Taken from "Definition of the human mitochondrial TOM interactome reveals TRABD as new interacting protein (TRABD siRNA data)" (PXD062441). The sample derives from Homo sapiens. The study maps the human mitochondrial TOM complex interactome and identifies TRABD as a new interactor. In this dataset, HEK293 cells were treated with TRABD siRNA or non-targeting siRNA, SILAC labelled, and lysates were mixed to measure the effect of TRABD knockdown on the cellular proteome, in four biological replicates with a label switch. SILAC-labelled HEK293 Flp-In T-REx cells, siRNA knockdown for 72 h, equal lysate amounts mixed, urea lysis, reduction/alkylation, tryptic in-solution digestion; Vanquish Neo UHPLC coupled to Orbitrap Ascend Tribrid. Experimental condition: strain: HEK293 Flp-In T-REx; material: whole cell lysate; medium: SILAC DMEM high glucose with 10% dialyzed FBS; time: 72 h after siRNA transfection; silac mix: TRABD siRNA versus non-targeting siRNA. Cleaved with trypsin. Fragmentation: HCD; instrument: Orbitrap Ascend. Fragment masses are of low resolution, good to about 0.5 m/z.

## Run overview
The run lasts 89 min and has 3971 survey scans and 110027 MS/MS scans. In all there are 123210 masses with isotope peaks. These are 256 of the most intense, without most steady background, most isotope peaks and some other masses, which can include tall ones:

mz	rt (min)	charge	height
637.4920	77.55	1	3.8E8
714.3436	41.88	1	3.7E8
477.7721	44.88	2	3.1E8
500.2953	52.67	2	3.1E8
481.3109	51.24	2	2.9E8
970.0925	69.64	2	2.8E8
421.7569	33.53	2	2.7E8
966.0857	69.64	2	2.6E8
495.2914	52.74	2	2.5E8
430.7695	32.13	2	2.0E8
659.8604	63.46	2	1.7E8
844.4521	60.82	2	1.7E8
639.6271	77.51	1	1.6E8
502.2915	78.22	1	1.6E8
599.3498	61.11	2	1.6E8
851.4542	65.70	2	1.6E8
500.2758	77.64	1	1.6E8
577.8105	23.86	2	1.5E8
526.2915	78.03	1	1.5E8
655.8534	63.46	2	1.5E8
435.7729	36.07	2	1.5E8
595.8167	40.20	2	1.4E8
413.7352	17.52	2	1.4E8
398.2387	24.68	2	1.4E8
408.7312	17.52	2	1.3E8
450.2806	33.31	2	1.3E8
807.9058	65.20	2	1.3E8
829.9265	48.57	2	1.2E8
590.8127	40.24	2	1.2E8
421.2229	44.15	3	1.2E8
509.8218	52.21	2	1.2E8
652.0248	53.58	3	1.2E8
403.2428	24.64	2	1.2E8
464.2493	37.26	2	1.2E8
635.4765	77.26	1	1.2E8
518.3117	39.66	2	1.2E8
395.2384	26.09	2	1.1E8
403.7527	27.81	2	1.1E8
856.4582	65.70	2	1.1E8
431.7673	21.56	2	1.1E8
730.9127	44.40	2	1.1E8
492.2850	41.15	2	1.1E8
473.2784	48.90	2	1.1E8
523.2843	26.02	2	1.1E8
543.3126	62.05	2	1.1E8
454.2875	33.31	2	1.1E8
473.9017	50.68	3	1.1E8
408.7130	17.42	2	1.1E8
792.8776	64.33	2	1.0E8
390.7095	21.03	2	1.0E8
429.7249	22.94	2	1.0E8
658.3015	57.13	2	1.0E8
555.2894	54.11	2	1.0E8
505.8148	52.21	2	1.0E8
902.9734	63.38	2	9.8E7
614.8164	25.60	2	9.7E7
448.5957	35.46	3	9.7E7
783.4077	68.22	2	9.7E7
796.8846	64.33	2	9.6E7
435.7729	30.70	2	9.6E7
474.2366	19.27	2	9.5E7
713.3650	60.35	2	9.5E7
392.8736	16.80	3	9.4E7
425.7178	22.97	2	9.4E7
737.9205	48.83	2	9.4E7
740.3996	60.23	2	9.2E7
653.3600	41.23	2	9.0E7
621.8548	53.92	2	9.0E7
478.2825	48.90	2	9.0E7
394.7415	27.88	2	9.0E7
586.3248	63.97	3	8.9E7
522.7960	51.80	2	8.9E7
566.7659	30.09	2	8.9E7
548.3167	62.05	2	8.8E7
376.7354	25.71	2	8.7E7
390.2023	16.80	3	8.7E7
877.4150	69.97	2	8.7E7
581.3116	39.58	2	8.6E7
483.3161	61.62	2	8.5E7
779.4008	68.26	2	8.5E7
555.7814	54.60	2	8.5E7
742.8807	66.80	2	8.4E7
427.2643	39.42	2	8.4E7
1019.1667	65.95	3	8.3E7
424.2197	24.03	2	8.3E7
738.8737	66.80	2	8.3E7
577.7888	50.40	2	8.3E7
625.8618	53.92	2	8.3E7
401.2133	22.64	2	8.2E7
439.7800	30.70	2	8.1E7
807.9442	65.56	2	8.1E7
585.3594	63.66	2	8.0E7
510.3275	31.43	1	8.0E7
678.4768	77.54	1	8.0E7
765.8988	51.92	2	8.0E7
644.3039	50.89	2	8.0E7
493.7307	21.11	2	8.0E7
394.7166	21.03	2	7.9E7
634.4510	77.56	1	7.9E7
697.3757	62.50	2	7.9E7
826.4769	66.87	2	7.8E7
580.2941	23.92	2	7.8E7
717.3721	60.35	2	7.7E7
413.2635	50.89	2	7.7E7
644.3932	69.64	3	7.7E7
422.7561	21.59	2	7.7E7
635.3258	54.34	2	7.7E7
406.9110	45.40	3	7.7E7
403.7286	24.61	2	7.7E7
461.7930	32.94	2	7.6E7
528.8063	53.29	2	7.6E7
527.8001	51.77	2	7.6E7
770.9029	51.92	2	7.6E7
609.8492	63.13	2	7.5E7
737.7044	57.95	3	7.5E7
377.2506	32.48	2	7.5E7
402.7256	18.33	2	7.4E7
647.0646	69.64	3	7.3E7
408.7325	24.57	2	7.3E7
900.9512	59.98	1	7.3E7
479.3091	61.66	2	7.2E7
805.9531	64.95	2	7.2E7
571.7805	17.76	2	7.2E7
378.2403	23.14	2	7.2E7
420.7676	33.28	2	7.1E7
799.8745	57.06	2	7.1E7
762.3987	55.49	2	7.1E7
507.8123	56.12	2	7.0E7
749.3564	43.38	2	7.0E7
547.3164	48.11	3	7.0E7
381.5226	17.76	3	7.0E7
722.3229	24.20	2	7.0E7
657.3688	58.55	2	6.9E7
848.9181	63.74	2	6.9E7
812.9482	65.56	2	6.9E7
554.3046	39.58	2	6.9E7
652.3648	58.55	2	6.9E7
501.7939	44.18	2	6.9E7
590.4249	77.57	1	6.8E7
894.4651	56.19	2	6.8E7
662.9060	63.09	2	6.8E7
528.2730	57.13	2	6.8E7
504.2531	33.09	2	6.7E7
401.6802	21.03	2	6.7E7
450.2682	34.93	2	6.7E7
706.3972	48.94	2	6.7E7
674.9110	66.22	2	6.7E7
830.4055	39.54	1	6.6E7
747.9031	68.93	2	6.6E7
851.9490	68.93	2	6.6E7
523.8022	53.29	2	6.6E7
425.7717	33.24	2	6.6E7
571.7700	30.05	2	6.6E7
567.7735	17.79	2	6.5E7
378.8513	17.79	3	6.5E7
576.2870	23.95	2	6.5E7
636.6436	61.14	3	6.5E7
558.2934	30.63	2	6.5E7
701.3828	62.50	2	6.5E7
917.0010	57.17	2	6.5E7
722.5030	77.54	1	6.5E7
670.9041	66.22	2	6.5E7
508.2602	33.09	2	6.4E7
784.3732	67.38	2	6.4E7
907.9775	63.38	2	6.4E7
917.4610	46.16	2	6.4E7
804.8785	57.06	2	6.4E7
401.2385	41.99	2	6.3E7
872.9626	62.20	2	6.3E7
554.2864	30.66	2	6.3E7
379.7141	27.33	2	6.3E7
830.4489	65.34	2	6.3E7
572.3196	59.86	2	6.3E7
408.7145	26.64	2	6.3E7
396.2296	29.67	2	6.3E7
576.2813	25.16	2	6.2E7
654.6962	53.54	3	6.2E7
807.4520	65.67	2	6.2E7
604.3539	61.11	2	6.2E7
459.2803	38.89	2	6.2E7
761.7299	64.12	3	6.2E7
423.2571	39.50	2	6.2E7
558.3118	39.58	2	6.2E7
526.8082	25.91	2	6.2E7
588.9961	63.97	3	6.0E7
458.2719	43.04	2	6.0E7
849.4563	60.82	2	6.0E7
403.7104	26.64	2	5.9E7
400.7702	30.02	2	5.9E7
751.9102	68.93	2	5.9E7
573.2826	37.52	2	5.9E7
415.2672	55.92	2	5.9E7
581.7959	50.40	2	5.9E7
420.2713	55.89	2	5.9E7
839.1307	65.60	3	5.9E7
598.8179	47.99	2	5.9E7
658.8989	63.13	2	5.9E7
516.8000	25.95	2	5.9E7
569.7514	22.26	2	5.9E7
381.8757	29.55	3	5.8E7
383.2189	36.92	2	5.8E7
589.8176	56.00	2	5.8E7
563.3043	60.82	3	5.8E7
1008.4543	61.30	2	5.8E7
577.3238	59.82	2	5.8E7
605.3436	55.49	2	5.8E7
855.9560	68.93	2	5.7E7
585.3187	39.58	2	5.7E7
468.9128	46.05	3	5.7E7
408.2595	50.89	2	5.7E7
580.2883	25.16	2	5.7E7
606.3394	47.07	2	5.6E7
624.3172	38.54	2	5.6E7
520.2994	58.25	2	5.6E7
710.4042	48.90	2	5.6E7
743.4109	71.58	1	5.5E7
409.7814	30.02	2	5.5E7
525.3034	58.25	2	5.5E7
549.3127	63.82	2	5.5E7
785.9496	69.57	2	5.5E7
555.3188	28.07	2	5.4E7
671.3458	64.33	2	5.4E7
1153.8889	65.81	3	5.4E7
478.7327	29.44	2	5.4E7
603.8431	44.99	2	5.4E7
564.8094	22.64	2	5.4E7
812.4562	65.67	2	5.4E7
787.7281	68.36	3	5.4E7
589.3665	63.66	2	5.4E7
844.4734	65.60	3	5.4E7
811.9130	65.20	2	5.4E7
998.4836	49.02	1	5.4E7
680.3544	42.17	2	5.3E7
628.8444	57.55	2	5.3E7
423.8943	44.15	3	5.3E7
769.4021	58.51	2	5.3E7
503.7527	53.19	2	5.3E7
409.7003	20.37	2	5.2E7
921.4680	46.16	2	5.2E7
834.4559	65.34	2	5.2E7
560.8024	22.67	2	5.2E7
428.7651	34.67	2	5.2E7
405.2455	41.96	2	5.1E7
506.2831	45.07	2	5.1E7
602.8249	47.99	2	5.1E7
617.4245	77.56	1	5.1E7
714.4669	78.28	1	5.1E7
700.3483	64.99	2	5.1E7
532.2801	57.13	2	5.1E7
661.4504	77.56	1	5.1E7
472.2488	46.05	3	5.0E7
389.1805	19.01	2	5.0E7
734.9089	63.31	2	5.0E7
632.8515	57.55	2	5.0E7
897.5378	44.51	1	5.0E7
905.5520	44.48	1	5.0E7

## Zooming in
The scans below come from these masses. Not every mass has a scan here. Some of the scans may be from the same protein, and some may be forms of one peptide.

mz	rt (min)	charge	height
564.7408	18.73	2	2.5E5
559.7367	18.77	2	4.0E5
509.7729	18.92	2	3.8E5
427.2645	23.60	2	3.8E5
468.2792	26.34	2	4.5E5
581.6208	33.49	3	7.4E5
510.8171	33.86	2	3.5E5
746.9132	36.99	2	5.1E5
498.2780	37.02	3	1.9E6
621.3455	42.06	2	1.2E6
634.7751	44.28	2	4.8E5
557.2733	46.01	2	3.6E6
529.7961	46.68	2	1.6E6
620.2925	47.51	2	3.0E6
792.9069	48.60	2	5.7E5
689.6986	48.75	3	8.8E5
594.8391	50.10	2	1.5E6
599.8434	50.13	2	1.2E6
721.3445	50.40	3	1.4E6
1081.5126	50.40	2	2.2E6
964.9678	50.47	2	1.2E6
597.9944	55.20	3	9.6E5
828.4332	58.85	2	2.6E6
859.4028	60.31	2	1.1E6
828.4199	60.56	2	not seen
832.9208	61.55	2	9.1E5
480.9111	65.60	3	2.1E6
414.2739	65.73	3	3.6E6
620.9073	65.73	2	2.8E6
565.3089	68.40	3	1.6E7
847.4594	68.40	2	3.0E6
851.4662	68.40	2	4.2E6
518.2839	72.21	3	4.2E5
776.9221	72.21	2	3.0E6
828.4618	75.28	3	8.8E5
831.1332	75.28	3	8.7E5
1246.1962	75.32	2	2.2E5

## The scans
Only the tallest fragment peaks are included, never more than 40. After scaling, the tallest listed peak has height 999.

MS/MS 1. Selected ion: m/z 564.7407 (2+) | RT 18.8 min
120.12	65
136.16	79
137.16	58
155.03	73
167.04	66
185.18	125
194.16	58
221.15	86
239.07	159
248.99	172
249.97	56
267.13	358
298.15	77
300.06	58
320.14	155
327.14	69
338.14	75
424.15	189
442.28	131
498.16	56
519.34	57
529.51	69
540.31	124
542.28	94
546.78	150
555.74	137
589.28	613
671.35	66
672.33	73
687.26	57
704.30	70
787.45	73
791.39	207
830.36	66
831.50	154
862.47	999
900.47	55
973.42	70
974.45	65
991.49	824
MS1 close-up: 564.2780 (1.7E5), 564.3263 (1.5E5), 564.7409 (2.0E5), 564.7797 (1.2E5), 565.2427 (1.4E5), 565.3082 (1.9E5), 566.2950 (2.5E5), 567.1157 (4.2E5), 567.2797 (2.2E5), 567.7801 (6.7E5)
Plausible peptides:
1) HEASDFPC(cam)R(+10) [confident]
From: Tyrosine-protein phosphatase non-receptor type 1 (PTPN1, P18031)
Peak labels:
120.12	F immonium
185.18	y_1
239.07	a_2
267.13	b_2
320.14	b_3-H2O
327.14	y_2-H2O
338.14	b_3
424.15	y_3-H2O
442.28	y_3
540.31	b_5
555.74	parent-H2O++
589.28	y_4
704.30	y_5
791.39	y_6
862.47	y_7
973.42	y_8-H2O
991.49	y_8

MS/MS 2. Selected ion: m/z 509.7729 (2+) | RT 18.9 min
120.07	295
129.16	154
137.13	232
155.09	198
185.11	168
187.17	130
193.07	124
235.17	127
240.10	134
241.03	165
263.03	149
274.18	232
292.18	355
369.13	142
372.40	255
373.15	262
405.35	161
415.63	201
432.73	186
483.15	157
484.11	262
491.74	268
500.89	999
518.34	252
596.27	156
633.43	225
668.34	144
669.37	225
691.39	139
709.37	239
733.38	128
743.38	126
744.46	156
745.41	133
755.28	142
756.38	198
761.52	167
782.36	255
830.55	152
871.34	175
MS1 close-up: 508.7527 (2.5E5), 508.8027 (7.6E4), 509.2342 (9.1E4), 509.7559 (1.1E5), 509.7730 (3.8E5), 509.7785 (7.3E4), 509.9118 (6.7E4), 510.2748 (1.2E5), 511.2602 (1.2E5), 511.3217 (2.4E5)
Plausible peptides:
1) QEQDLLHK(+8) [confident]
From: Myb-binding protein 1A (MYBBP1A, Q9BQG0)
Peak labels:
137.13	y_1-H2O
155.09	y_1
240.10	b_2-H2O
241.03	b_2-NH3
274.18	y_2-H2O
292.18	y_2
369.13	b_3-NH3
405.35	y_3
483.15	b_4-H2O
484.11	b_4-NH3
500.89	parent-H2O++
518.34	y_4
596.27	b_5-H2O
633.43	y_5
709.37	b_6-H2O
743.38	y_6-H2O
761.52	y_6

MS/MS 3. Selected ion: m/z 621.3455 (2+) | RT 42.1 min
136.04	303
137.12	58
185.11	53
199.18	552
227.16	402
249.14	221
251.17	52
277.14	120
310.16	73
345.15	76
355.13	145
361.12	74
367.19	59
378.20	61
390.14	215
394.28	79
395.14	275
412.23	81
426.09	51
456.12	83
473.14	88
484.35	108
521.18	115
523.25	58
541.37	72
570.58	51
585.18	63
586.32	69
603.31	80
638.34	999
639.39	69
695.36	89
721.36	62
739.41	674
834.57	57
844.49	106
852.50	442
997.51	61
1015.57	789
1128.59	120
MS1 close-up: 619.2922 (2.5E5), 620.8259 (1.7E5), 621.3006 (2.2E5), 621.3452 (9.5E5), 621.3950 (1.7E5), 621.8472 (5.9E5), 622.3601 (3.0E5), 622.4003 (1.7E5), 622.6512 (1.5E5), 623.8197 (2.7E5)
Plausible peptides:
1) ILYLTPEQEK(+8) [confident]
From: Eukaryotic peptide chain release factor subunit 1 (ETF1, P62495)
Peak labels:
136.04	Y immonium
199.18	a_2
227.16	b_2
390.14	b_3
394.28	y_3-H2O
395.14	y_3-NH3
412.23	y_3
523.25	y_4-H2O
541.37	y_4
586.32	b_5-H2O
638.34	y_5
639.39	y_5 isotope
721.36	y_6-H2O
739.41	y_6
834.57	y_7-H2O
852.50	y_7
997.51	y_8-H2O
1015.57	y_8
1128.59	y_9

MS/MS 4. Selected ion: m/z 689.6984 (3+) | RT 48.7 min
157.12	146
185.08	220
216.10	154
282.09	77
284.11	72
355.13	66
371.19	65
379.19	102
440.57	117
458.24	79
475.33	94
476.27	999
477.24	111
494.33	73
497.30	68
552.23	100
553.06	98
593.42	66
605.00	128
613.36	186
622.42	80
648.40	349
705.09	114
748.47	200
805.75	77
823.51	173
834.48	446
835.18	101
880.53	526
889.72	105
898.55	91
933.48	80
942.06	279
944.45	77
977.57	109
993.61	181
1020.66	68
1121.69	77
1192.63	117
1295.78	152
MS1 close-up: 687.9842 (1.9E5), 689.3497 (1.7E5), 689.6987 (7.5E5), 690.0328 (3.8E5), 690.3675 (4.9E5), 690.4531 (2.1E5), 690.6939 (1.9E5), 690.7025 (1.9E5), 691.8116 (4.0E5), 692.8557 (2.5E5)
Plausible peptides:
1) LASQGDSISSQLGPIHPPPR(+10) [confident]
From: Far upstream element-binding protein 2 (KHSRP, Q92945)
Peak labels:
157.12	a_2
185.08	y_1 or b_2
282.09	y_2
379.19	y_3
458.24	y_4-H2O
476.27	y_4
477.24	y_4 isotope
497.30	y_9++
605.00	y_11++
613.36	y_5
648.40	y_12++
705.09	y_13++
748.47	y_14++
805.75	y_15++
823.51	y_7
834.48	y_16++
880.53	y_8
889.72	y_17-H2O++
898.55	y_17++
942.06	y_18++ or b_19++
977.57	y_19++
993.61	y_9
1121.69	y_10
1295.78	y_12

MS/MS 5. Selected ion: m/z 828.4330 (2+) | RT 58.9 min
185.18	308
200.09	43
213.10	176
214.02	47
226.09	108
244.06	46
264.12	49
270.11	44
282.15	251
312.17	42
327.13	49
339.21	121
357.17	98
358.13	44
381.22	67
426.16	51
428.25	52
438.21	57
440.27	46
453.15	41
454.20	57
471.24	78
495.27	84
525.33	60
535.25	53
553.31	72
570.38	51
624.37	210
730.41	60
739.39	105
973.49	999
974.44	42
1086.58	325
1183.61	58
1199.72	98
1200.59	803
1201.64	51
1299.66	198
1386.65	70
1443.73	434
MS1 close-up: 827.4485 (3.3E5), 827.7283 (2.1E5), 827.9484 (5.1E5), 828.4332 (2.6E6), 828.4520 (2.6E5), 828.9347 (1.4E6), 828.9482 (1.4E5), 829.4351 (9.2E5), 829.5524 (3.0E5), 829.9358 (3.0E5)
Plausible peptides:
1) LVGSVNLFSDENVPR(+10) [confident]
From: Myb-binding protein 1A (MYBBP1A, Q9BQG0)
Peak labels:
185.18	y_1 or a_2
213.10	b_2
264.12	y_2-H2O
270.11	b_3
282.15	y_2
339.21	b_4-H2O
357.17	b_4
381.22	y_3
428.25	a_5
438.21	b_5-H2O
495.27	y_4
553.31	b_6-NH3
570.38	b_6
624.37	y_5
739.39	y_6
973.49	y_8
974.44	y_8 isotope
1086.58	y_9
1183.61	y_10-NH3
1200.59	y_10
1201.64	y_10 isotope
1299.66	y_11
1386.65	y_12
1443.73	y_13

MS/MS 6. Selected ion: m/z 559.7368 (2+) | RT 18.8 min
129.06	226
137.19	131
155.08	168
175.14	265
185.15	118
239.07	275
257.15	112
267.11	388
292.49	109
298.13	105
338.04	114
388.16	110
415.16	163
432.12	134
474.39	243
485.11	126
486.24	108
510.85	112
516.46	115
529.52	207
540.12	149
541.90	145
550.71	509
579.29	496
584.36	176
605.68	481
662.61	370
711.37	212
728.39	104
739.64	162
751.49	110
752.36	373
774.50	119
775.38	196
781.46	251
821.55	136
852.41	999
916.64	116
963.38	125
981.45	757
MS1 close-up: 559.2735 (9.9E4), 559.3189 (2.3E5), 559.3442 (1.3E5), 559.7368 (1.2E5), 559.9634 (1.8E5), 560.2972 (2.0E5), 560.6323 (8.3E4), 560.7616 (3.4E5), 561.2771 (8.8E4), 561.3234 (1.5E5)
Relative to scan 1, the neutral mass is about 10.01 Da lighter. The peaks in common include that scan's b_2, b_3 and b_5. Moved by the same mass: scan 1's y_1 to 175.14, y_3 to 432.12, y_4 to 579.29, y_6 to 781.46, y_7 to 852.41.
Plausible peptides:
1) HEASDFPC(cam)R [confident]
From: Tyrosine-protein phosphatase non-receptor type 1 (PTPN1, P18031)
Peak labels:
175.14	y_1
239.07	a_2
267.11	b_2
338.04	b_3
415.16	y_3-NH3
432.12	y_3
540.12	b_5
550.71	parent-H2O++
579.29	y_4
781.46	y_6
852.41	y_7
963.38	y_8-H2O
981.45	y_8

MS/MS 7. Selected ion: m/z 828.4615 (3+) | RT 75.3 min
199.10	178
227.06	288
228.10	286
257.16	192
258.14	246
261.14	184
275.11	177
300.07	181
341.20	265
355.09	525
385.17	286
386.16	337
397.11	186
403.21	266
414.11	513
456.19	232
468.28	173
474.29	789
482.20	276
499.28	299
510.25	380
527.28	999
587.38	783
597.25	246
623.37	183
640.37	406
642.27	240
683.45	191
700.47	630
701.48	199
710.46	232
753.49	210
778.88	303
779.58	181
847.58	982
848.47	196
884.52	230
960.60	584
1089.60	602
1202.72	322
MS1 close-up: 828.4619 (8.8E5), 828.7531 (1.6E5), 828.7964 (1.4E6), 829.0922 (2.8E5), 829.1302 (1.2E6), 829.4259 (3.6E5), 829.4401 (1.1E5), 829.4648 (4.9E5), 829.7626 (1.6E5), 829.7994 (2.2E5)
Plausible peptides:
1) ADLNIILSSPEQLELFLLAQQK [confident]
From: Myb-binding protein 1A (MYBBP1A, Q9BQG0)
Peak labels:
257.16	y_2-H2O
258.14	y_2-NH3
275.11	y_2
300.07	b_3
385.17	y_3-H2O
386.16	y_3-NH3 or a_4
397.11	b_4-NH3
403.21	y_3
414.11	b_4
456.19	y_4-H2O
474.29	y_4
499.28	a_5
510.25	b_5-NH3
527.28	b_5
587.38	y_5
623.37	b_6-NH3
640.37	b_6
683.45	y_6-NH3
700.47	y_6
701.48	y_6 isotope
753.49	b_7
778.88	y_13++
847.58	y_7
848.47	y_7 isotope
960.60	y_8
1089.60	y_9
1202.72	y_10

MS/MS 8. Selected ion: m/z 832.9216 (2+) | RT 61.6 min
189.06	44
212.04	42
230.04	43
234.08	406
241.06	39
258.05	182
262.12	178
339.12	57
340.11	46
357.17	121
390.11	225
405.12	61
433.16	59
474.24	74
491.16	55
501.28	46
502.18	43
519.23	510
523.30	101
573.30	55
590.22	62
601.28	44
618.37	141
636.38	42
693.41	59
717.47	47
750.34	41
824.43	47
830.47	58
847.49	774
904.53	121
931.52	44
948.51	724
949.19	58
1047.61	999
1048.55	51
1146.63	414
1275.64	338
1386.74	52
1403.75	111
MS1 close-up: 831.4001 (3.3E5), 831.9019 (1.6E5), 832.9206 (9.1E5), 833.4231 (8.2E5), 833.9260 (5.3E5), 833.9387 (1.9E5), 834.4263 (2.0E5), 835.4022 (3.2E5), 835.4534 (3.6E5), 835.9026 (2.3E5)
Plausible peptides:
1) (cam)-GFQEVVTPNIFNSR [possible]
From: Threonine--tRNA ligase 1, cytoplasmic (TARS1, P26639), if the peptide is right
Peak labels:
234.08	a_2
262.12	b_2 or y_2
390.11	b_3
491.16	a_4
501.28	b_4-H2O
519.23	b_4
523.30	y_4
590.22	a_5
601.28	b_5-NH3
618.37	b_5 or y_5-H2O
636.38	y_5
693.41	y_12-H2O++
717.47	b_6
750.34	y_6
830.47	y_7-NH3
847.49	y_7
931.52	y_8-NH3
948.51	y_8
1047.61	y_9
1048.55	y_9 isotope
1146.63	y_10
1275.64	y_11
1403.75	y_12 or b_12

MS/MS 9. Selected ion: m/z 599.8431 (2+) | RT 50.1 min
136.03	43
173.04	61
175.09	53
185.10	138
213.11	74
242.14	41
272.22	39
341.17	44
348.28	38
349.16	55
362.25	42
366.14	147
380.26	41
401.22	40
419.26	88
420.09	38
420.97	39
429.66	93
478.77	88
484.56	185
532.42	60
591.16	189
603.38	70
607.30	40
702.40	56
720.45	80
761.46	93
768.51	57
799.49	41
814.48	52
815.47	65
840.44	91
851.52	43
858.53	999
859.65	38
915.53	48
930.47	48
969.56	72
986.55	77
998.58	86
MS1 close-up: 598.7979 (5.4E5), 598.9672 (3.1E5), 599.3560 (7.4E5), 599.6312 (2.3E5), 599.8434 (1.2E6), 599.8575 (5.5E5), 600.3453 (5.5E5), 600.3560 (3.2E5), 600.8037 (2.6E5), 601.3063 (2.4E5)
Plausible peptides:
1) VLQPGTALFSR(+10) [confident]
From: Guanine nucleotide exchange factor MSS4 (RABIF, P47224)
Peak labels:
185.10	y_1 or a_2
213.11	b_2
272.22	y_2
341.17	b_3
401.22	y_3-H2O
419.26	y_3
429.66	y_8++
532.42	y_4
591.16	parent-H2O++
603.38	y_5
761.46	y_7
840.44	y_8-H2O
858.53	y_8
859.65	y_8 isotope
969.56	y_9-NH3

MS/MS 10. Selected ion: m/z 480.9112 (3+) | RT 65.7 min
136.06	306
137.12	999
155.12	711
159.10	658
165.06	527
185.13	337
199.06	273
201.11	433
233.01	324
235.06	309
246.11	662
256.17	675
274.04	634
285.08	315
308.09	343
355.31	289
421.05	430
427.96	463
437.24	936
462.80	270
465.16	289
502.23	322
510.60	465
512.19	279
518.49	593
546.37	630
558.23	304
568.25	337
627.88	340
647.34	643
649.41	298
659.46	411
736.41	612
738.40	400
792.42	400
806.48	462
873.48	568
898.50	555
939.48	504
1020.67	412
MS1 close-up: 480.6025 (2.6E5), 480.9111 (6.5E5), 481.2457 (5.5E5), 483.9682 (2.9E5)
Plausible peptides:
1) FC(cam)LFHSFFVTK(+8) [confident]
From: Myb-binding protein 1A (MYBBP1A, Q9BQG0)
Peak labels:
137.12	y_1-H2O
155.12	y_1
256.17	y_2
308.09	b_2
355.31	y_3
437.24	y_7++
502.23	y_4
510.60	y_8++
568.25	b_4
647.34	y_10++
649.41	y_5
736.41	y_6
792.42	b_6
873.48	y_7
939.48	b_7
1020.67	y_8

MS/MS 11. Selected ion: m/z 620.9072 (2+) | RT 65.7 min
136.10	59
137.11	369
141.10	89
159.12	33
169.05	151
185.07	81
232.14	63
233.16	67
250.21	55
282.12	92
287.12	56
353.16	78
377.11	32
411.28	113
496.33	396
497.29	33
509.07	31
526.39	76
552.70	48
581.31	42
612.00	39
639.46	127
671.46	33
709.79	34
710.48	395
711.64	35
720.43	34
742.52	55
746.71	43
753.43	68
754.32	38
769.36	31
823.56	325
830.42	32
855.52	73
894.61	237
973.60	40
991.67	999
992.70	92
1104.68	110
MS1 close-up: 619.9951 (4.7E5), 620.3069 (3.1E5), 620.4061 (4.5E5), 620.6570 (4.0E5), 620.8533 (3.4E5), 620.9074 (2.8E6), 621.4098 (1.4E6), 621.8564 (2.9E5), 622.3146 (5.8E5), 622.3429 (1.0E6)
Plausible peptides:
1) K(+8)LPAIALDLLR(+10) [confident]
From: Myb-binding protein 1A (MYBBP1A, Q9BQG0)
Peak labels:
185.07	y_1
232.14	b_2-H2O
233.16	b_2-NH3
250.21	b_2
411.28	y_3
496.33	y_9++
526.39	y_4
612.00	parent-H2O++
639.46	y_5
710.48	y_6
711.64	y_6 isotope
823.56	y_7
830.42	b_8
894.61	y_8
973.60	y_9-H2O
991.67	y_9
992.70	y_9 isotope
1104.68	y_10

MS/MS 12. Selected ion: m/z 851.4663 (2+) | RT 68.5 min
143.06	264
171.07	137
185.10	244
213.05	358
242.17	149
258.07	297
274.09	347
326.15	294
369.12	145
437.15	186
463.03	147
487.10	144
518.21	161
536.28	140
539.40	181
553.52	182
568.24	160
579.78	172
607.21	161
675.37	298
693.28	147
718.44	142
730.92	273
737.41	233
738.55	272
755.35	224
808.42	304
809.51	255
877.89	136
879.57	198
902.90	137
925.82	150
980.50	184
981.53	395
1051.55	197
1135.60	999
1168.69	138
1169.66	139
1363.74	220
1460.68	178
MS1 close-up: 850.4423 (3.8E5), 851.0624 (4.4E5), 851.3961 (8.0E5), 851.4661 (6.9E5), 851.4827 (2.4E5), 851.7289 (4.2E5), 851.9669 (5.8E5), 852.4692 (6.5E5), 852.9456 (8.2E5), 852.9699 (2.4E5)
Plausible peptides:
1) GLAPDLPEDLYHLIK(+8) [likely]
From: Small ribosomal subunit protein uS15 (RPS13, P62277), if the peptide is right
Peak labels:
143.06	a_2
171.07	b_2
242.17	b_3
518.21	y_4
539.40	a_6
568.24	y_9++
730.92	y_12++
1135.60	y_9
1363.74	y_11
1460.68	y_12

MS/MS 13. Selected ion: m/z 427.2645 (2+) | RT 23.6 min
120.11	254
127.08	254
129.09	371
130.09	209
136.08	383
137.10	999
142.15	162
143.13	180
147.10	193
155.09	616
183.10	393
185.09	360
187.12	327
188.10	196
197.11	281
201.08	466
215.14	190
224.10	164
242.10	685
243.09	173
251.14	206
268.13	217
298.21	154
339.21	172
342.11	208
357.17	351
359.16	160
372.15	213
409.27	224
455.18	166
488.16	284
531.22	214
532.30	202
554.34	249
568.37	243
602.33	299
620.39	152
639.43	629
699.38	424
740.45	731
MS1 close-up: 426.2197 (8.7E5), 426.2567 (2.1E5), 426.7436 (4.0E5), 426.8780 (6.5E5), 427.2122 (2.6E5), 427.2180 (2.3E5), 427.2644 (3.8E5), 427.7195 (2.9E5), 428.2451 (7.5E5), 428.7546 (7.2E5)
Plausible peptides:
1) ITATQALK(+8) [confident]
From: Cyclin-dependent kinase 7 (CDK7, P50613)
Peak labels:
137.10	y_1-H2O
155.09	y_1
187.12	a_2
197.11	b_2-H2O
215.14	b_2
251.14	y_2-NH3
268.13	b_3-H2O or y_2
339.21	y_3
568.37	y_5
639.43	y_6
699.38	b_7
740.45	y_7

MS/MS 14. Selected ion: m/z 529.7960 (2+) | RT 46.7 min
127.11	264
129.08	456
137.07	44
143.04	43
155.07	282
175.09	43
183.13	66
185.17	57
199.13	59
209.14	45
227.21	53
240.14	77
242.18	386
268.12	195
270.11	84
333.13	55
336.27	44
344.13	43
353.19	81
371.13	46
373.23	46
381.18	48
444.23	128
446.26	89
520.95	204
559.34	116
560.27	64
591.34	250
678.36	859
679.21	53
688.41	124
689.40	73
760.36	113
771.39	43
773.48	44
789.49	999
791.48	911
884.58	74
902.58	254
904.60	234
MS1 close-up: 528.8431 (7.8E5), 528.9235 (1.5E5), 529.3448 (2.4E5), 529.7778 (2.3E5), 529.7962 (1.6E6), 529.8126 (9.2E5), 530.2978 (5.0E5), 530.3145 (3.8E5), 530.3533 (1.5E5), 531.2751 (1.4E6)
Plausible peptides:
1) GPILSFASTR(+10) [confident]
From: Replication factor C subunit 5 (RFC5, P40937)
Peak labels:
127.11	a_2
137.07	b_2-H2O
155.07	b_2
185.17	y_1
240.14	a_3
268.12	b_3
353.19	a_4
373.23	y_3
381.18	b_4
444.23	y_4
520.95	parent-H2O++
591.34	y_5
678.36	y_6
679.21	y_6 isotope
791.48	y_7
904.60	y_8

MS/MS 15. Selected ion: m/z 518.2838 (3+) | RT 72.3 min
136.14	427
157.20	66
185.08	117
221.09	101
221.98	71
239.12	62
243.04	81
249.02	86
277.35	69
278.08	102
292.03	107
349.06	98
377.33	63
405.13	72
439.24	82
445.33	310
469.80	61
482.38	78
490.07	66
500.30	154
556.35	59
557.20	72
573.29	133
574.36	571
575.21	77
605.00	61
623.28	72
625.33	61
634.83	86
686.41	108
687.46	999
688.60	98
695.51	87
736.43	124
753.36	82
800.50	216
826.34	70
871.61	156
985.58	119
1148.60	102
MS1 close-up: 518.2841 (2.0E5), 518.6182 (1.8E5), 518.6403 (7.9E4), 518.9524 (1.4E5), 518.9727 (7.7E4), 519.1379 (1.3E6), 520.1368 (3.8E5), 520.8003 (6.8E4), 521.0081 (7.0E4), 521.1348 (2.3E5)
Plausible peptides:
1) GAYIYNALIEFIR(+10) [confident]
From: Threonine--tRNA ligase 1, cytoplasmic (TARS1, P26639)
Peak labels:
136.14	Y immonium
185.08	y_1
292.03	b_3
405.13	b_4
445.33	y_3
556.35	y_4-H2O
557.20	y_4-NH3
574.36	y_4
575.21	y_4 isotope
687.46	y_5
688.60	y_5 isotope
753.36	b_7
800.50	y_6
871.61	y_7
985.58	y_8
1148.60	y_9

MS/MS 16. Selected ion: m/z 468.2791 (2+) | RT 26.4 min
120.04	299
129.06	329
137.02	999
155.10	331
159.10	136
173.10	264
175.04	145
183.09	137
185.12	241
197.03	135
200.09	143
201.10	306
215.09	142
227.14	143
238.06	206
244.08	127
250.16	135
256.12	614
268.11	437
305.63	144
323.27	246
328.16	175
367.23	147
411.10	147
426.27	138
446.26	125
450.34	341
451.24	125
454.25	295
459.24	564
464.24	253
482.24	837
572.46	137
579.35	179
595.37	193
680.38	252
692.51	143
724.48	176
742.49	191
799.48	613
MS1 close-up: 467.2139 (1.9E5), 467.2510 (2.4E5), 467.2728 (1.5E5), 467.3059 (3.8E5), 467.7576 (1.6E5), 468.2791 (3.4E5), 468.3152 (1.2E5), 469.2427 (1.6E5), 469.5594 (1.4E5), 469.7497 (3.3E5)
Plausible peptides:
1) K(+8)GFLPETK(+8) [confident]
From: Myb-binding protein 1A (MYBBP1A, Q9BQG0)
Peak labels:
120.04	F immonium
137.02	y_1-H2O
155.10	y_1
256.12	y_2
323.27	b_3-H2O
367.23	y_3-H2O
426.27	a_4
454.25	b_4
459.24	parent-H2O++
464.24	y_4-H2O
482.24	y_4
595.37	y_5
680.38	b_6
742.49	y_6
799.48	y_7

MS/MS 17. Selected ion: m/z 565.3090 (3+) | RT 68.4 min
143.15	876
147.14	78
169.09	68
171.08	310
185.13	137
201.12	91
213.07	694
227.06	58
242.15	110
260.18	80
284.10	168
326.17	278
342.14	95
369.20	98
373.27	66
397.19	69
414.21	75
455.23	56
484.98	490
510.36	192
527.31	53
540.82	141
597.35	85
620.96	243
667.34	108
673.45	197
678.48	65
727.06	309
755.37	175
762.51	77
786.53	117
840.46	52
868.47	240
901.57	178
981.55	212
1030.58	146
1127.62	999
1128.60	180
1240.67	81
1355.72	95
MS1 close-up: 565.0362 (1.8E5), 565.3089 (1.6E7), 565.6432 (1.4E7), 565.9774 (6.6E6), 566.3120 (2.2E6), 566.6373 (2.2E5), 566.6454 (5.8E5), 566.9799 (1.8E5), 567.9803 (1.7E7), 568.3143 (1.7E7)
Plausible peptides:
1) GLAPDLPEDLYHLIK [confident]
From: Small ribosomal subunit protein uS15 (RPS13, P62277)
Peak labels:
143.15	a_2
147.14	y_1
171.08	b_2
242.15	b_3
260.18	y_2
373.27	y_3
397.19	b_8++
414.21	y_10+++
484.98	y_12+++
510.36	y_4
620.96	y_10++
673.45	y_5
678.48	y_11++
727.06	y_12++
762.51	y_13++
786.53	y_6
901.57	y_7
1030.58	y_8
1127.62	y_9
1128.60	y_9 isotope
1240.67	y_10
1355.72	y_11

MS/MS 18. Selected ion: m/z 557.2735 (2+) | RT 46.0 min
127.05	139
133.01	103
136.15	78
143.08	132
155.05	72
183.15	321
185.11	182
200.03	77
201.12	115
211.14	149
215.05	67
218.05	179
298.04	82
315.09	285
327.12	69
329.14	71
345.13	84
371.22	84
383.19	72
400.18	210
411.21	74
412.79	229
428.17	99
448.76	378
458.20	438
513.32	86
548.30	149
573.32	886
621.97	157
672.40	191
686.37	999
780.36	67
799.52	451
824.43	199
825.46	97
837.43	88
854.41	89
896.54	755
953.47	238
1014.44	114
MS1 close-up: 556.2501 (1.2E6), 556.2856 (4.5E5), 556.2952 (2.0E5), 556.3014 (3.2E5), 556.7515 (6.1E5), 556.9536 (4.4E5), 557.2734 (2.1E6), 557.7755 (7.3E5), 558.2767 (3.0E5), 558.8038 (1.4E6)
Plausible peptides:
1) C(cam)GPLIDLC(cam)R(+10) [confident]
From: Threonine--tRNA ligase 1, cytoplasmic (TARS1, P26639)
Peak labels:
133.01	a_1
185.11	y_1
200.03	b_2-H2O
218.05	b_2
298.04	b_3-NH3
315.09	b_3
327.12	y_2-H2O
345.13	y_2
400.18	y_6++ or a_4
411.21	b_4-NH3
428.17	b_4
448.76	y_7++
458.20	y_3
548.30	parent-H2O++
573.32	y_4
686.37	y_5
799.52	y_6
896.54	y_7
953.47	y_8

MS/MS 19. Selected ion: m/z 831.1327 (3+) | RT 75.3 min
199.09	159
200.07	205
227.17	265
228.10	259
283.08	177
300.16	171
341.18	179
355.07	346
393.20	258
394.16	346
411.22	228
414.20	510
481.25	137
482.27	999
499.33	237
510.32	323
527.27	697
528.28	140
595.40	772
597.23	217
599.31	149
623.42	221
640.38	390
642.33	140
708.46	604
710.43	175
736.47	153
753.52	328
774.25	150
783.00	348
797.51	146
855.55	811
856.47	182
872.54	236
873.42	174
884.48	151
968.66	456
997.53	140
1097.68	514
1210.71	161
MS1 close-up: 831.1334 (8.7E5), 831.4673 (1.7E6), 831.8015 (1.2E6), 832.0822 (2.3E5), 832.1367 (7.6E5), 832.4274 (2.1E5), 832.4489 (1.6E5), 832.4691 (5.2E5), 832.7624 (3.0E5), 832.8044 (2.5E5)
Against scan 7, the neutral mass is about 8.01 Da heavier. Shared peaks include that scan's b_3, b_4, b_5 and b_6. Moved by the same mass: that scan's y_2 to 283.08, y_3 to 411.22, y_4 to 482.27, y_5 to 595.40, y_6 to 708.46.
Plausible peptides:
1) ADLNIILSSPEQLELFLLAQQK(+8) [confident]
From: Myb-binding protein 1A (MYBBP1A, Q9BQG0)
Peak labels:
283.08	y_2
300.16	b_3
355.07	y_6++
393.20	y_3-H2O
411.22	y_3
414.20	b_4
482.27	y_4
499.33	a_5
527.27	b_5
528.28	b_5 isotope
595.40	y_5
623.42	b_6-NH3
640.38	b_6
708.46	y_6
736.47	b_7-NH3
753.52	b_7 or b_14-H2O++
783.00	y_13++
855.55	y_7
856.47	y_7 isotope
968.66	y_8
1097.68	y_9
1210.71	y_10

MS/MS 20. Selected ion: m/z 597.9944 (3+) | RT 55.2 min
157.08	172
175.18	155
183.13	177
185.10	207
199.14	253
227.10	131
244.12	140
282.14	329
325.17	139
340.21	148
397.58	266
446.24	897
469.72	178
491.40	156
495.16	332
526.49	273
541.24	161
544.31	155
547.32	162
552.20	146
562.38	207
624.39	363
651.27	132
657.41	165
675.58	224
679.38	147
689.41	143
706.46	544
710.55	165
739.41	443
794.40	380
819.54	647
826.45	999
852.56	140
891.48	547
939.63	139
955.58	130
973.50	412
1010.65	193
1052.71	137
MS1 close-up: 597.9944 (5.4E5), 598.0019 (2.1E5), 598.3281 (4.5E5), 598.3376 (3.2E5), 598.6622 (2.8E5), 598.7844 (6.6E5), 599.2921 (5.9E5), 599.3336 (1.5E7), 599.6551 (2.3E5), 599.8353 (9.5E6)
Relative to scan 5, this peptide measures about 136.11 Da heavier. Shared peaks include scan 5's y_2, y_4, y_5, y_6 and y_8.
Plausible peptides:
1) K(+8)LVGSVNLFSDENVPR(+10) [confident]
From: Myb-binding protein 1A (MYBBP1A, Q9BQG0)
Peak labels:
175.18	b_3++
185.10	y_1
282.14	y_2
495.16	y_4
624.39	y_5
689.41	b_7-NH3
706.46	b_7 or b_13++
739.41	y_6
819.54	b_8
826.45	y_7
973.50	y_8

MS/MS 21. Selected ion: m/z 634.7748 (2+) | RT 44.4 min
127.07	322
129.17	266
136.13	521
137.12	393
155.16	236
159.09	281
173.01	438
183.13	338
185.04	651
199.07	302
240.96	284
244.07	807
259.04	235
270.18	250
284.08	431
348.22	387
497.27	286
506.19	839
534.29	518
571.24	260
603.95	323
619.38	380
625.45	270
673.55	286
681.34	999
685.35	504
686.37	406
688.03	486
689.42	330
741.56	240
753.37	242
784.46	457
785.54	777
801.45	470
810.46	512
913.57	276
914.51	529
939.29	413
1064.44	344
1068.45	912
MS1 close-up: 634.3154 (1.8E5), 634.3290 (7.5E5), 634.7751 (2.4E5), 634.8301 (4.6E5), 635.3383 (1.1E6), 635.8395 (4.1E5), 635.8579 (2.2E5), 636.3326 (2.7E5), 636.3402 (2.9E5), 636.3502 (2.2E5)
Plausible peptides:
1) EAEEEFWYR(+10) [confident]
From: NADH dehydrogenase [ubiquinone] 1 beta subcomplex subunit 9 (NDUFB9, Q9Y6M9)
Peak labels:
136.13	Y immonium
159.09	W immonium
173.01	a_2
183.13	b_2-H2O
185.04	y_1
348.22	y_2
534.29	y_3
571.24	b_5-NH3
681.34	y_4
810.46	y_5
939.29	y_6
1068.45	y_7

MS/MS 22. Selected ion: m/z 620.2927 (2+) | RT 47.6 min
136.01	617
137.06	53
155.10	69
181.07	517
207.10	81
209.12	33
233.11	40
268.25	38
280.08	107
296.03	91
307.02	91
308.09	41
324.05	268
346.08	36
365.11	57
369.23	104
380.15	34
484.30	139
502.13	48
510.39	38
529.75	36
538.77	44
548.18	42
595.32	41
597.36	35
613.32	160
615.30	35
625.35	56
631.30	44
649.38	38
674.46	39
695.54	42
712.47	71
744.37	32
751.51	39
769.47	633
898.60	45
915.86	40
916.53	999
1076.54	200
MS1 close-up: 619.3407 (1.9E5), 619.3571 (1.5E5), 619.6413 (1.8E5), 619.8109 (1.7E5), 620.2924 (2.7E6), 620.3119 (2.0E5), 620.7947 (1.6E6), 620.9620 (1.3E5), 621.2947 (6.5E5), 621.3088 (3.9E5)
Plausible peptides:
1) YC(cam)FGVEDTLK(+8) [confident]
From: Eukaryotic peptide chain release factor subunit 1 (ETF1, P62495)
Peak labels:
155.10	y_1
268.25	y_2
296.03	a_2
307.02	y_5++ or b_2-NH3
324.05	b_2
369.23	y_3
484.30	y_4
529.75	y_9-H2O++
538.77	y_9++
595.32	y_5-H2O
613.32	y_5
712.47	y_6
751.51	y_7-H2O
769.47	y_7
898.60	y_8-H2O
916.53	y_8
1076.54	y_9

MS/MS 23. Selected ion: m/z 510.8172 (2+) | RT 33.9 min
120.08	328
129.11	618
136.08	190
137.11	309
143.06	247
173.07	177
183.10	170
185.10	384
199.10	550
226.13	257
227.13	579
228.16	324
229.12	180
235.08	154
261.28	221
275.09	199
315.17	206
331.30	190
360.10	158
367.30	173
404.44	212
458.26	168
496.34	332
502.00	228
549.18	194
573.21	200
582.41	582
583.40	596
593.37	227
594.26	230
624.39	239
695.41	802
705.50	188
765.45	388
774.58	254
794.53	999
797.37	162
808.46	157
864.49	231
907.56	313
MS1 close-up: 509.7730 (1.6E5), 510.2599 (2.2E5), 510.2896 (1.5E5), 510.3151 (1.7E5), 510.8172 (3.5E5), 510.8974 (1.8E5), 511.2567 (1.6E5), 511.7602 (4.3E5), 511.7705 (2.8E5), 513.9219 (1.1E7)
Plausible peptides:
1) ILVAQGGLGGK(+8) [confident]
From: GTP-binding protein 10 (GTPBP10, A4D1E9)
Peak labels:
137.11	y_1-H2O
199.10	a_2
227.13	b_2
496.34	y_6
502.00	parent-H2O++
582.41	b_6
624.39	y_7
695.41	y_8
794.53	y_9
907.56	y_10

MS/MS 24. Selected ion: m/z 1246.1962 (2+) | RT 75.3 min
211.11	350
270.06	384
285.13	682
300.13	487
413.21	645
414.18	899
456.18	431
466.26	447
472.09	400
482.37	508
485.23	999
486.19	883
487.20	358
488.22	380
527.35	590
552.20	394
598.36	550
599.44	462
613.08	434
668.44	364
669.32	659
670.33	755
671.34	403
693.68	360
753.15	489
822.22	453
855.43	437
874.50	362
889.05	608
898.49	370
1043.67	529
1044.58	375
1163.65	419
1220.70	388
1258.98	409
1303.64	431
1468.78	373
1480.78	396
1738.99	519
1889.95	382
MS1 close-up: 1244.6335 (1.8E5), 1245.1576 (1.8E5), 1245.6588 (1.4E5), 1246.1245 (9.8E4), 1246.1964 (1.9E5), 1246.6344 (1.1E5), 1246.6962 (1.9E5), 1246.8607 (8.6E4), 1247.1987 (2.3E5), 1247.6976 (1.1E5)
The same neutral mass as scan 19, at another charge and at about the same time. Recurring here: that scan's b_3, b_4, b_5, y_4 and y_7.
Plausible peptides:
1) ADLNIILSSPEQLELFLLAQQK(+8) [possible]
From: Myb-binding protein 1A (MYBBP1A, Q9BQG0), if the peptide is right
Peak labels:
300.13	b_3
414.18	b_4
482.37	y_4
527.35	b_5
670.33	y_11++
855.43	y_7
1738.99	y_15

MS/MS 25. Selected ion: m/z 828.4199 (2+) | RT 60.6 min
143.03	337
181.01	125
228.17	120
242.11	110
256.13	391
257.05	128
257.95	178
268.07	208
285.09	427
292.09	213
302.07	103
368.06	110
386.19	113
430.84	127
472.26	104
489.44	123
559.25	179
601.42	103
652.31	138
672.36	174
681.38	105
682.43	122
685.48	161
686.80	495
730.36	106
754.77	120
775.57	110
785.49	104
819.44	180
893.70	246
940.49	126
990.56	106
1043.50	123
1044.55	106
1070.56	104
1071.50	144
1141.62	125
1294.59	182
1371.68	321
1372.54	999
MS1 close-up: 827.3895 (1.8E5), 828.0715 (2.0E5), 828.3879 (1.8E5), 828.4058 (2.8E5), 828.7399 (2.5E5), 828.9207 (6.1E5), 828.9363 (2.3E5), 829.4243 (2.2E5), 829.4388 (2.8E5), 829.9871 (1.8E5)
Plausible peptides:
1) FHTEALTALLSDDSK(+8) [confident]
From: Eukaryotic peptide chain release factor subunit 1 (ETF1, P62495)
Peak labels:
242.11	y_2
268.07	b_2-NH3
285.09	b_2
368.06	b_3-H2O
386.19	b_3
472.26	y_4
559.25	y_5
672.36	y_6
681.38	b_6-H2O
686.80	y_13++
785.49	y_7
819.44	parent-H2O++
940.49	y_9-NH3
1070.56	y_10
1141.62	y_11
1371.68	y_13

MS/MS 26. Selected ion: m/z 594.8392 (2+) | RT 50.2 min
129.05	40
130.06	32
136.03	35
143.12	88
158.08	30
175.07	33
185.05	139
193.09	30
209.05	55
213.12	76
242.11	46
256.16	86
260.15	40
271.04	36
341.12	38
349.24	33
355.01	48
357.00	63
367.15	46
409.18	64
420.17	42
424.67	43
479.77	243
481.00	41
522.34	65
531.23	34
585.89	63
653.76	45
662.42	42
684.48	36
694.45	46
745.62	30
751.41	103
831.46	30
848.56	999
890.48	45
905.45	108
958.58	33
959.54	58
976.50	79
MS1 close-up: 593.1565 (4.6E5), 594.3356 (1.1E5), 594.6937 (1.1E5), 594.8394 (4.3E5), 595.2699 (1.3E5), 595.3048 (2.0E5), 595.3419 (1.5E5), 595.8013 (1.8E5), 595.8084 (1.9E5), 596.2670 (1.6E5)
Relative to scan 9, this peptide measures about 10.01 Da lighter. The peaks in common include that scan's b_2 and b_3. Moved by the same mass: scan 9's y_3 to 409.18, y_4 to 522.34, y_7 to 751.41, y_8 to 848.56.
Plausible peptides:
1) VLQPGTALFSR [confident]
From: Guanine nucleotide exchange factor MSS4 (RABIF, P47224)
Peak labels:
158.08	y_1-NH3
175.07	y_1
185.05	a_2
213.12	b_2
341.12	b_3
409.18	y_3
420.17	b_4-H2O
479.77	y_9-H2O++
522.34	y_4
585.89	parent-H2O++
694.45	y_6
751.41	y_7
831.46	y_8-NH3
848.56	y_8
958.58	y_9-H2O
959.54	y_9-NH3
976.50	y_9

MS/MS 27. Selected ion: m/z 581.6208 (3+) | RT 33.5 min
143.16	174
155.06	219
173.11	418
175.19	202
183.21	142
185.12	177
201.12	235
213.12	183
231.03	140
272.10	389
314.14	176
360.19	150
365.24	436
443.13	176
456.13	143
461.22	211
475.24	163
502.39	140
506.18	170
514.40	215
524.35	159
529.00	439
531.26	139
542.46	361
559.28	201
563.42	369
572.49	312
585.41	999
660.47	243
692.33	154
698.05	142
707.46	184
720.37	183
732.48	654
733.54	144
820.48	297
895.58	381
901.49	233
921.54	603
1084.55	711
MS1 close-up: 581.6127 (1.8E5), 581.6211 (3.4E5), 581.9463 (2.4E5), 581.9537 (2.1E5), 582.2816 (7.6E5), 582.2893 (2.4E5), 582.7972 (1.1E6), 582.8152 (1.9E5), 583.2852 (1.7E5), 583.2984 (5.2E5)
Plausible peptides:
1) VTEETVYTC(cam)TGHPLK(+8) [confident]
From: Replication factor C subunit 5 (RFC5, P40937)
Peak labels:
155.06	y_1
173.11	a_2
183.21	b_2-H2O or y_3++
201.12	b_2
365.24	y_3
461.22	y_8++
502.39	y_4
542.46	b_9++
559.28	y_5
660.47	y_6
707.46	y_12++
820.48	y_7
921.54	y_8
1084.55	y_9

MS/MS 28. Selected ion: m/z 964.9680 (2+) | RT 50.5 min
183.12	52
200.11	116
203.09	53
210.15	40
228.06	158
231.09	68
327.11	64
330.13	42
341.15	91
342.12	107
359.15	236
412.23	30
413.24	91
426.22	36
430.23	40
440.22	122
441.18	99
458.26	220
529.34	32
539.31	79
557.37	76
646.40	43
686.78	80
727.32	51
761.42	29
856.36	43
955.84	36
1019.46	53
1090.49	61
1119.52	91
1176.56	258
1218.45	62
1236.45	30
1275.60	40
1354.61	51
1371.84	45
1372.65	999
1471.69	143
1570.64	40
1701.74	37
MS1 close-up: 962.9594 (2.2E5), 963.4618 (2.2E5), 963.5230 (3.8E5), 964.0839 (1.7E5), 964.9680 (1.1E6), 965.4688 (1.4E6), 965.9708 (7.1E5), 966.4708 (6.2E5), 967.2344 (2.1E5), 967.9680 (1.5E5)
Plausible peptides:
1) QVMVVPVGPTC(cam)DEYAQK(+8) [confident]
From: Threonine--tRNA ligase 1, cytoplasmic (TARS1, P26639)
Peak labels:
200.11	a_2
210.15	b_2-H2O
228.06	b_2
341.15	b_3-H2O
342.12	b_3-NH3
359.15	b_3
430.23	a_4
440.22	b_4-H2O
458.26	b_4
529.34	a_5
539.31	b_5-H2O
557.37	b_5
646.40	y_5
686.78	y_12++
727.32	y_13-H2O++
761.42	y_6
955.84	parent-H2O++
1119.52	y_9
1176.56	y_10
1275.60	y_11
1354.61	y_12-H2O
1372.65	y_12
1471.69	y_13
1570.64	y_14
1701.74	y_15

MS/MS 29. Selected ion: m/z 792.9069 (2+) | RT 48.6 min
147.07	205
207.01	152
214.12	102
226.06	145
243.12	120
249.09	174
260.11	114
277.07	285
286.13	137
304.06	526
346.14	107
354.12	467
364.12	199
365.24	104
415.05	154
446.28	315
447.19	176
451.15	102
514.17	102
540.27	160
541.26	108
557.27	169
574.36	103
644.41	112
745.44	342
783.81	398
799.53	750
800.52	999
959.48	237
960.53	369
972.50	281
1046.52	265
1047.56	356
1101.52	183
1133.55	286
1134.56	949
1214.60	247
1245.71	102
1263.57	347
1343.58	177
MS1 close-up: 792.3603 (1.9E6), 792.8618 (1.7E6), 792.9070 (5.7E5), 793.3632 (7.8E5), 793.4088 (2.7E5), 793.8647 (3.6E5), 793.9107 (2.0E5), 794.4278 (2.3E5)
Plausible peptides:
1) QLELENLTTQETR(+10) [confident]
From: Tyrosine-protein phosphatase non-receptor type 1 (PTPN1, P18031)
Peak labels:
214.12	a_2
286.13	y_2
354.12	b_3-NH3
415.05	y_3
644.41	y_5
745.44	y_6
783.81	parent-H2O++
972.50	y_8
1101.52	y_9
1214.60	y_10
1343.58	y_11

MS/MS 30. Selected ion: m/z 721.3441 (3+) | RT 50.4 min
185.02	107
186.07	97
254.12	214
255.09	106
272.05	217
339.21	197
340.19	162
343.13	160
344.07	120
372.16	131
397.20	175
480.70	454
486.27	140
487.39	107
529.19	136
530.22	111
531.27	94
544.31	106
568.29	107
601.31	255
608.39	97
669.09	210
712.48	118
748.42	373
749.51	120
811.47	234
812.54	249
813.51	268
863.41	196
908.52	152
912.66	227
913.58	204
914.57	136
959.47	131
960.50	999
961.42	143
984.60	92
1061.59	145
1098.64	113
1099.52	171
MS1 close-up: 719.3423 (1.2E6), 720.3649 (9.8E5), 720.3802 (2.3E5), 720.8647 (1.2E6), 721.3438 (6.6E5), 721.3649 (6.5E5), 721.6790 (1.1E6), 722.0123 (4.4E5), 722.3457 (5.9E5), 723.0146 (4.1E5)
Plausible peptides:
1) IGGDAATTVNNSTPDFGFGGQK(+8) [probable]
From: Far upstream element-binding protein 2 (KHSRP, Q92945)
Peak labels:
340.19	y_3
343.13	b_4
397.20	y_4
480.70	y_9++
544.31	y_5
568.29	b_7-H2O
601.31	y_6
748.42	y_7
749.51	y_7 isotope
863.41	y_8
960.50	y_9
961.42	y_9 isotope
1061.59	y_10

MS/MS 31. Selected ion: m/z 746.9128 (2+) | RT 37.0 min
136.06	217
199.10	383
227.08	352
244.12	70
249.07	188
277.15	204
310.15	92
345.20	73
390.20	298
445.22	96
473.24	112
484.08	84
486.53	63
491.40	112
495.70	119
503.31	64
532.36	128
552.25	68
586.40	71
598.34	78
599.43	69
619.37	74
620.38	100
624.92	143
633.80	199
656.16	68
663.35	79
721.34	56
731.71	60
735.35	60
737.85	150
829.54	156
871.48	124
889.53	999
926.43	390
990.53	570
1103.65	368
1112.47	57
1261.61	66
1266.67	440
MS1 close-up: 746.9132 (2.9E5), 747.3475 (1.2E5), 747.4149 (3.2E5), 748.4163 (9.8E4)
Relative to scan 3, the neutral mass is about 251.13 Da heavier. Recurring here: scan 3's b_2 and b_3. Shifted by that mass: that scan's y_3 to 663.35 (y_5 here), y_5 to 889.53 (y_7 here), y_6 to 990.53 (y_8 here), y_7 to 1103.65 (y_9 here), y_8 to 1266.67 (y_10 here).
Plausible peptides:
1) ILYLTPEQEK(+8)DK(+8) [probable]
From: Eukaryotic peptide chain release factor subunit 1 (ETF1, P62495)
Peak labels:
136.06	Y immonium
199.10	a_2
227.08	b_2
390.20	b_3
445.22	y_7++
495.70	y_8++
503.31	b_4
552.25	y_9++
586.40	b_5-H2O
624.92	y_10-H2O++
633.80	y_10++
663.35	y_5
737.85	parent-H2O++
871.48	y_7-H2O
889.53	y_7
990.53	y_8
1103.65	y_9
1266.67	y_10

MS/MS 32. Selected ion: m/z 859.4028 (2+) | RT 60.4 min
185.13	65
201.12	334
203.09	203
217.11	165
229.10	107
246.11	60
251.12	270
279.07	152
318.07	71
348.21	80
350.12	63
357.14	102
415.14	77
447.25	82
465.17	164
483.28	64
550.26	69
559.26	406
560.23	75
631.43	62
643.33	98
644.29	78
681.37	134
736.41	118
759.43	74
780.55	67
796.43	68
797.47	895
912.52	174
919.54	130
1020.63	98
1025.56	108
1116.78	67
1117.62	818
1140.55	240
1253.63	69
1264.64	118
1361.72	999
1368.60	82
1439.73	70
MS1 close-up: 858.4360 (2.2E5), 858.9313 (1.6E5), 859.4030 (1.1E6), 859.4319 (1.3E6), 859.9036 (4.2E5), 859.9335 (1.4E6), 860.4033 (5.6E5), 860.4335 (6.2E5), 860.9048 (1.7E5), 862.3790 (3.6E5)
Plausible peptides:
1) FMADIDLDPGC(cam)TLNK(+8) [confident]
From: Threonine--tRNA ligase 1, cytoplasmic (TARS1, P26639)
Peak labels:
251.12	a_2 or y_2-H2O
279.07	b_2
350.12	b_3
447.25	b_4-H2O
465.17	b_4
483.28	y_4
550.26	a_5
643.33	y_5
797.47	y_7
912.52	y_8
1025.56	y_9
1140.55	y_10
1253.63	y_11
1368.60	y_12
1439.73	y_13

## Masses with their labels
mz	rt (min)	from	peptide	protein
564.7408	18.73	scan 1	HEASDFPC(cam)R(+10)	PTPN1
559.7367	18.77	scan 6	HEASDFPC(cam)R	PTPN1
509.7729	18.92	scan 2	QEQDLLHK(+8)	MYBBP1A
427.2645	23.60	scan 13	ITATQALK(+8)	CDK7
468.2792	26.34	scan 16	K(+8)GFLPETK(+8)	MYBBP1A
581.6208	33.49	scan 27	VTEETVYTC(cam)TGHPLK(+8)	RFC5
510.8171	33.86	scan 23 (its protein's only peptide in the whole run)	ILVAQGGLGGK(+8)	GTPBP10 (rests on one peptide)
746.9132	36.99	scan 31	ILYLTPEQEK(+8)DK(+8)	ETF1
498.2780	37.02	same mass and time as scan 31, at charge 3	ILYLTPEQEK(+8)DK(+8)	ETF1
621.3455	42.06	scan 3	ILYLTPEQEK(+8)	ETF1
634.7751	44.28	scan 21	EAEEEFWYR(+10)	NDUFB9
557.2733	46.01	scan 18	C(cam)GPLIDLC(cam)R(+10)	TARS1
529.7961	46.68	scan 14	GPILSFASTR(+10)	RFC5
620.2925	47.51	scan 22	YC(cam)FGVEDTLK(+8)	ETF1
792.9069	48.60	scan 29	QLELENLTTQETR(+10)	PTPN1
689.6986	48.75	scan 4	LASQGDSISSQLGPIHPPPR(+10)	KHSRP
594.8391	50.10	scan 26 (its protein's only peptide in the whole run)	VLQPGTALFSR	RABIF (rests on one peptide)
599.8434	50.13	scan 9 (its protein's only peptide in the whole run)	VLQPGTALFSR(+10)	RABIF (rests on one peptide)
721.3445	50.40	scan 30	IGGDAATTVNNSTPDFGFGGQK(+8)	KHSRP
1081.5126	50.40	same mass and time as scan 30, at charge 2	IGGDAATTVNNSTPDFGFGGQK(+8)	KHSRP
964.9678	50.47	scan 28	QVMVVPVGPTC(cam)DEYAQK(+8)	TARS1
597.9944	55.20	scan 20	K(+8)LVGSVNLFSDENVPR(+10)	MYBBP1A
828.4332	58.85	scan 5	LVGSVNLFSDENVPR(+10)	MYBBP1A
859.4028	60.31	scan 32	FMADIDLDPGC(cam)TLNK(+8)	TARS1
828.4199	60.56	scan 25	FHTEALTALLSDDSK(+8)	ETF1
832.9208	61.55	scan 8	(cam)-GFQEVVTPNIFNSR (uncertain)	TARS1, if the peptide is right
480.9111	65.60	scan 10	FC(cam)LFHSFFVTK(+8)	MYBBP1A
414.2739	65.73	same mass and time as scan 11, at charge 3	K(+8)LPAIALDLLR(+10)	MYBBP1A
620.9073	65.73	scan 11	K(+8)LPAIALDLLR(+10)	MYBBP1A
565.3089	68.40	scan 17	GLAPDLPEDLYHLIK	RPS13
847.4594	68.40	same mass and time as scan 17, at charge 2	GLAPDLPEDLYHLIK	RPS13
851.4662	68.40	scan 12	GLAPDLPEDLYHLIK(+8) (uncertain)	RPS13, if the peptide is right
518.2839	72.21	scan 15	GAYIYNALIEFIR(+10)	TARS1
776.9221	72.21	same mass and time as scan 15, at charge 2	GAYIYNALIEFIR(+10)	TARS1
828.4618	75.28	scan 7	ADLNIILSSPEQLELFLLAQQK	MYBBP1A
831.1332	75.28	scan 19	ADLNIILSSPEQLELFLLAQQK(+8)	MYBBP1A
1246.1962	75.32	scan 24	ADLNIILSSPEQLELFLLAQQK(+8) (uncertain)	MYBBP1A, if the peptide is right

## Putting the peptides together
- Scans 1, 6 and 29: 2 peptides of Tyrosine-protein phosphatase non-receptor type 1 (PTPN1, P18031). These scans cover residues 25-33 and 157-169 of its 435 residues.
- Scans 2, 5, 7, 10, 11, 16, 19 and 20: 7 peptides of Myb-binding protein 1A (MYBBP1A, Q9BQG0). These scans cover residues 203-224, 231-246, 263-273, 478-488, 867-874 and 1172-1179 of its 1328 residues. Scan 24 may belong here too.
- Scans 3, 22, 25 and 31: 4 peptides of Eukaryotic peptide chain release factor subunit 1 (ETF1, P62495). These scans cover residues 131-145, 301-310 and 343-354 of its 437 residues.
- Scans 4 and 30: 2 peptides of Far upstream element-binding protein 2 (KHSRP, Q92945). These scans cover residues 88-109 and 123-142 of its 711 residues.
- Scans 14 and 27: 2 peptides of Replication factor C subunit 5 (RFC5, P40937). These scans cover residues 103-112 and 230-244 of its 340 residues.
- Scans 15, 18, 28 and 32: 4 peptides of Threonine--tRNA ligase 1, cytoplasmic (TARS1, P26639). These scans cover residues 254-262, 349-361, 620-636 and 646-660 of its 723 residues. Scan 8 may belong here too.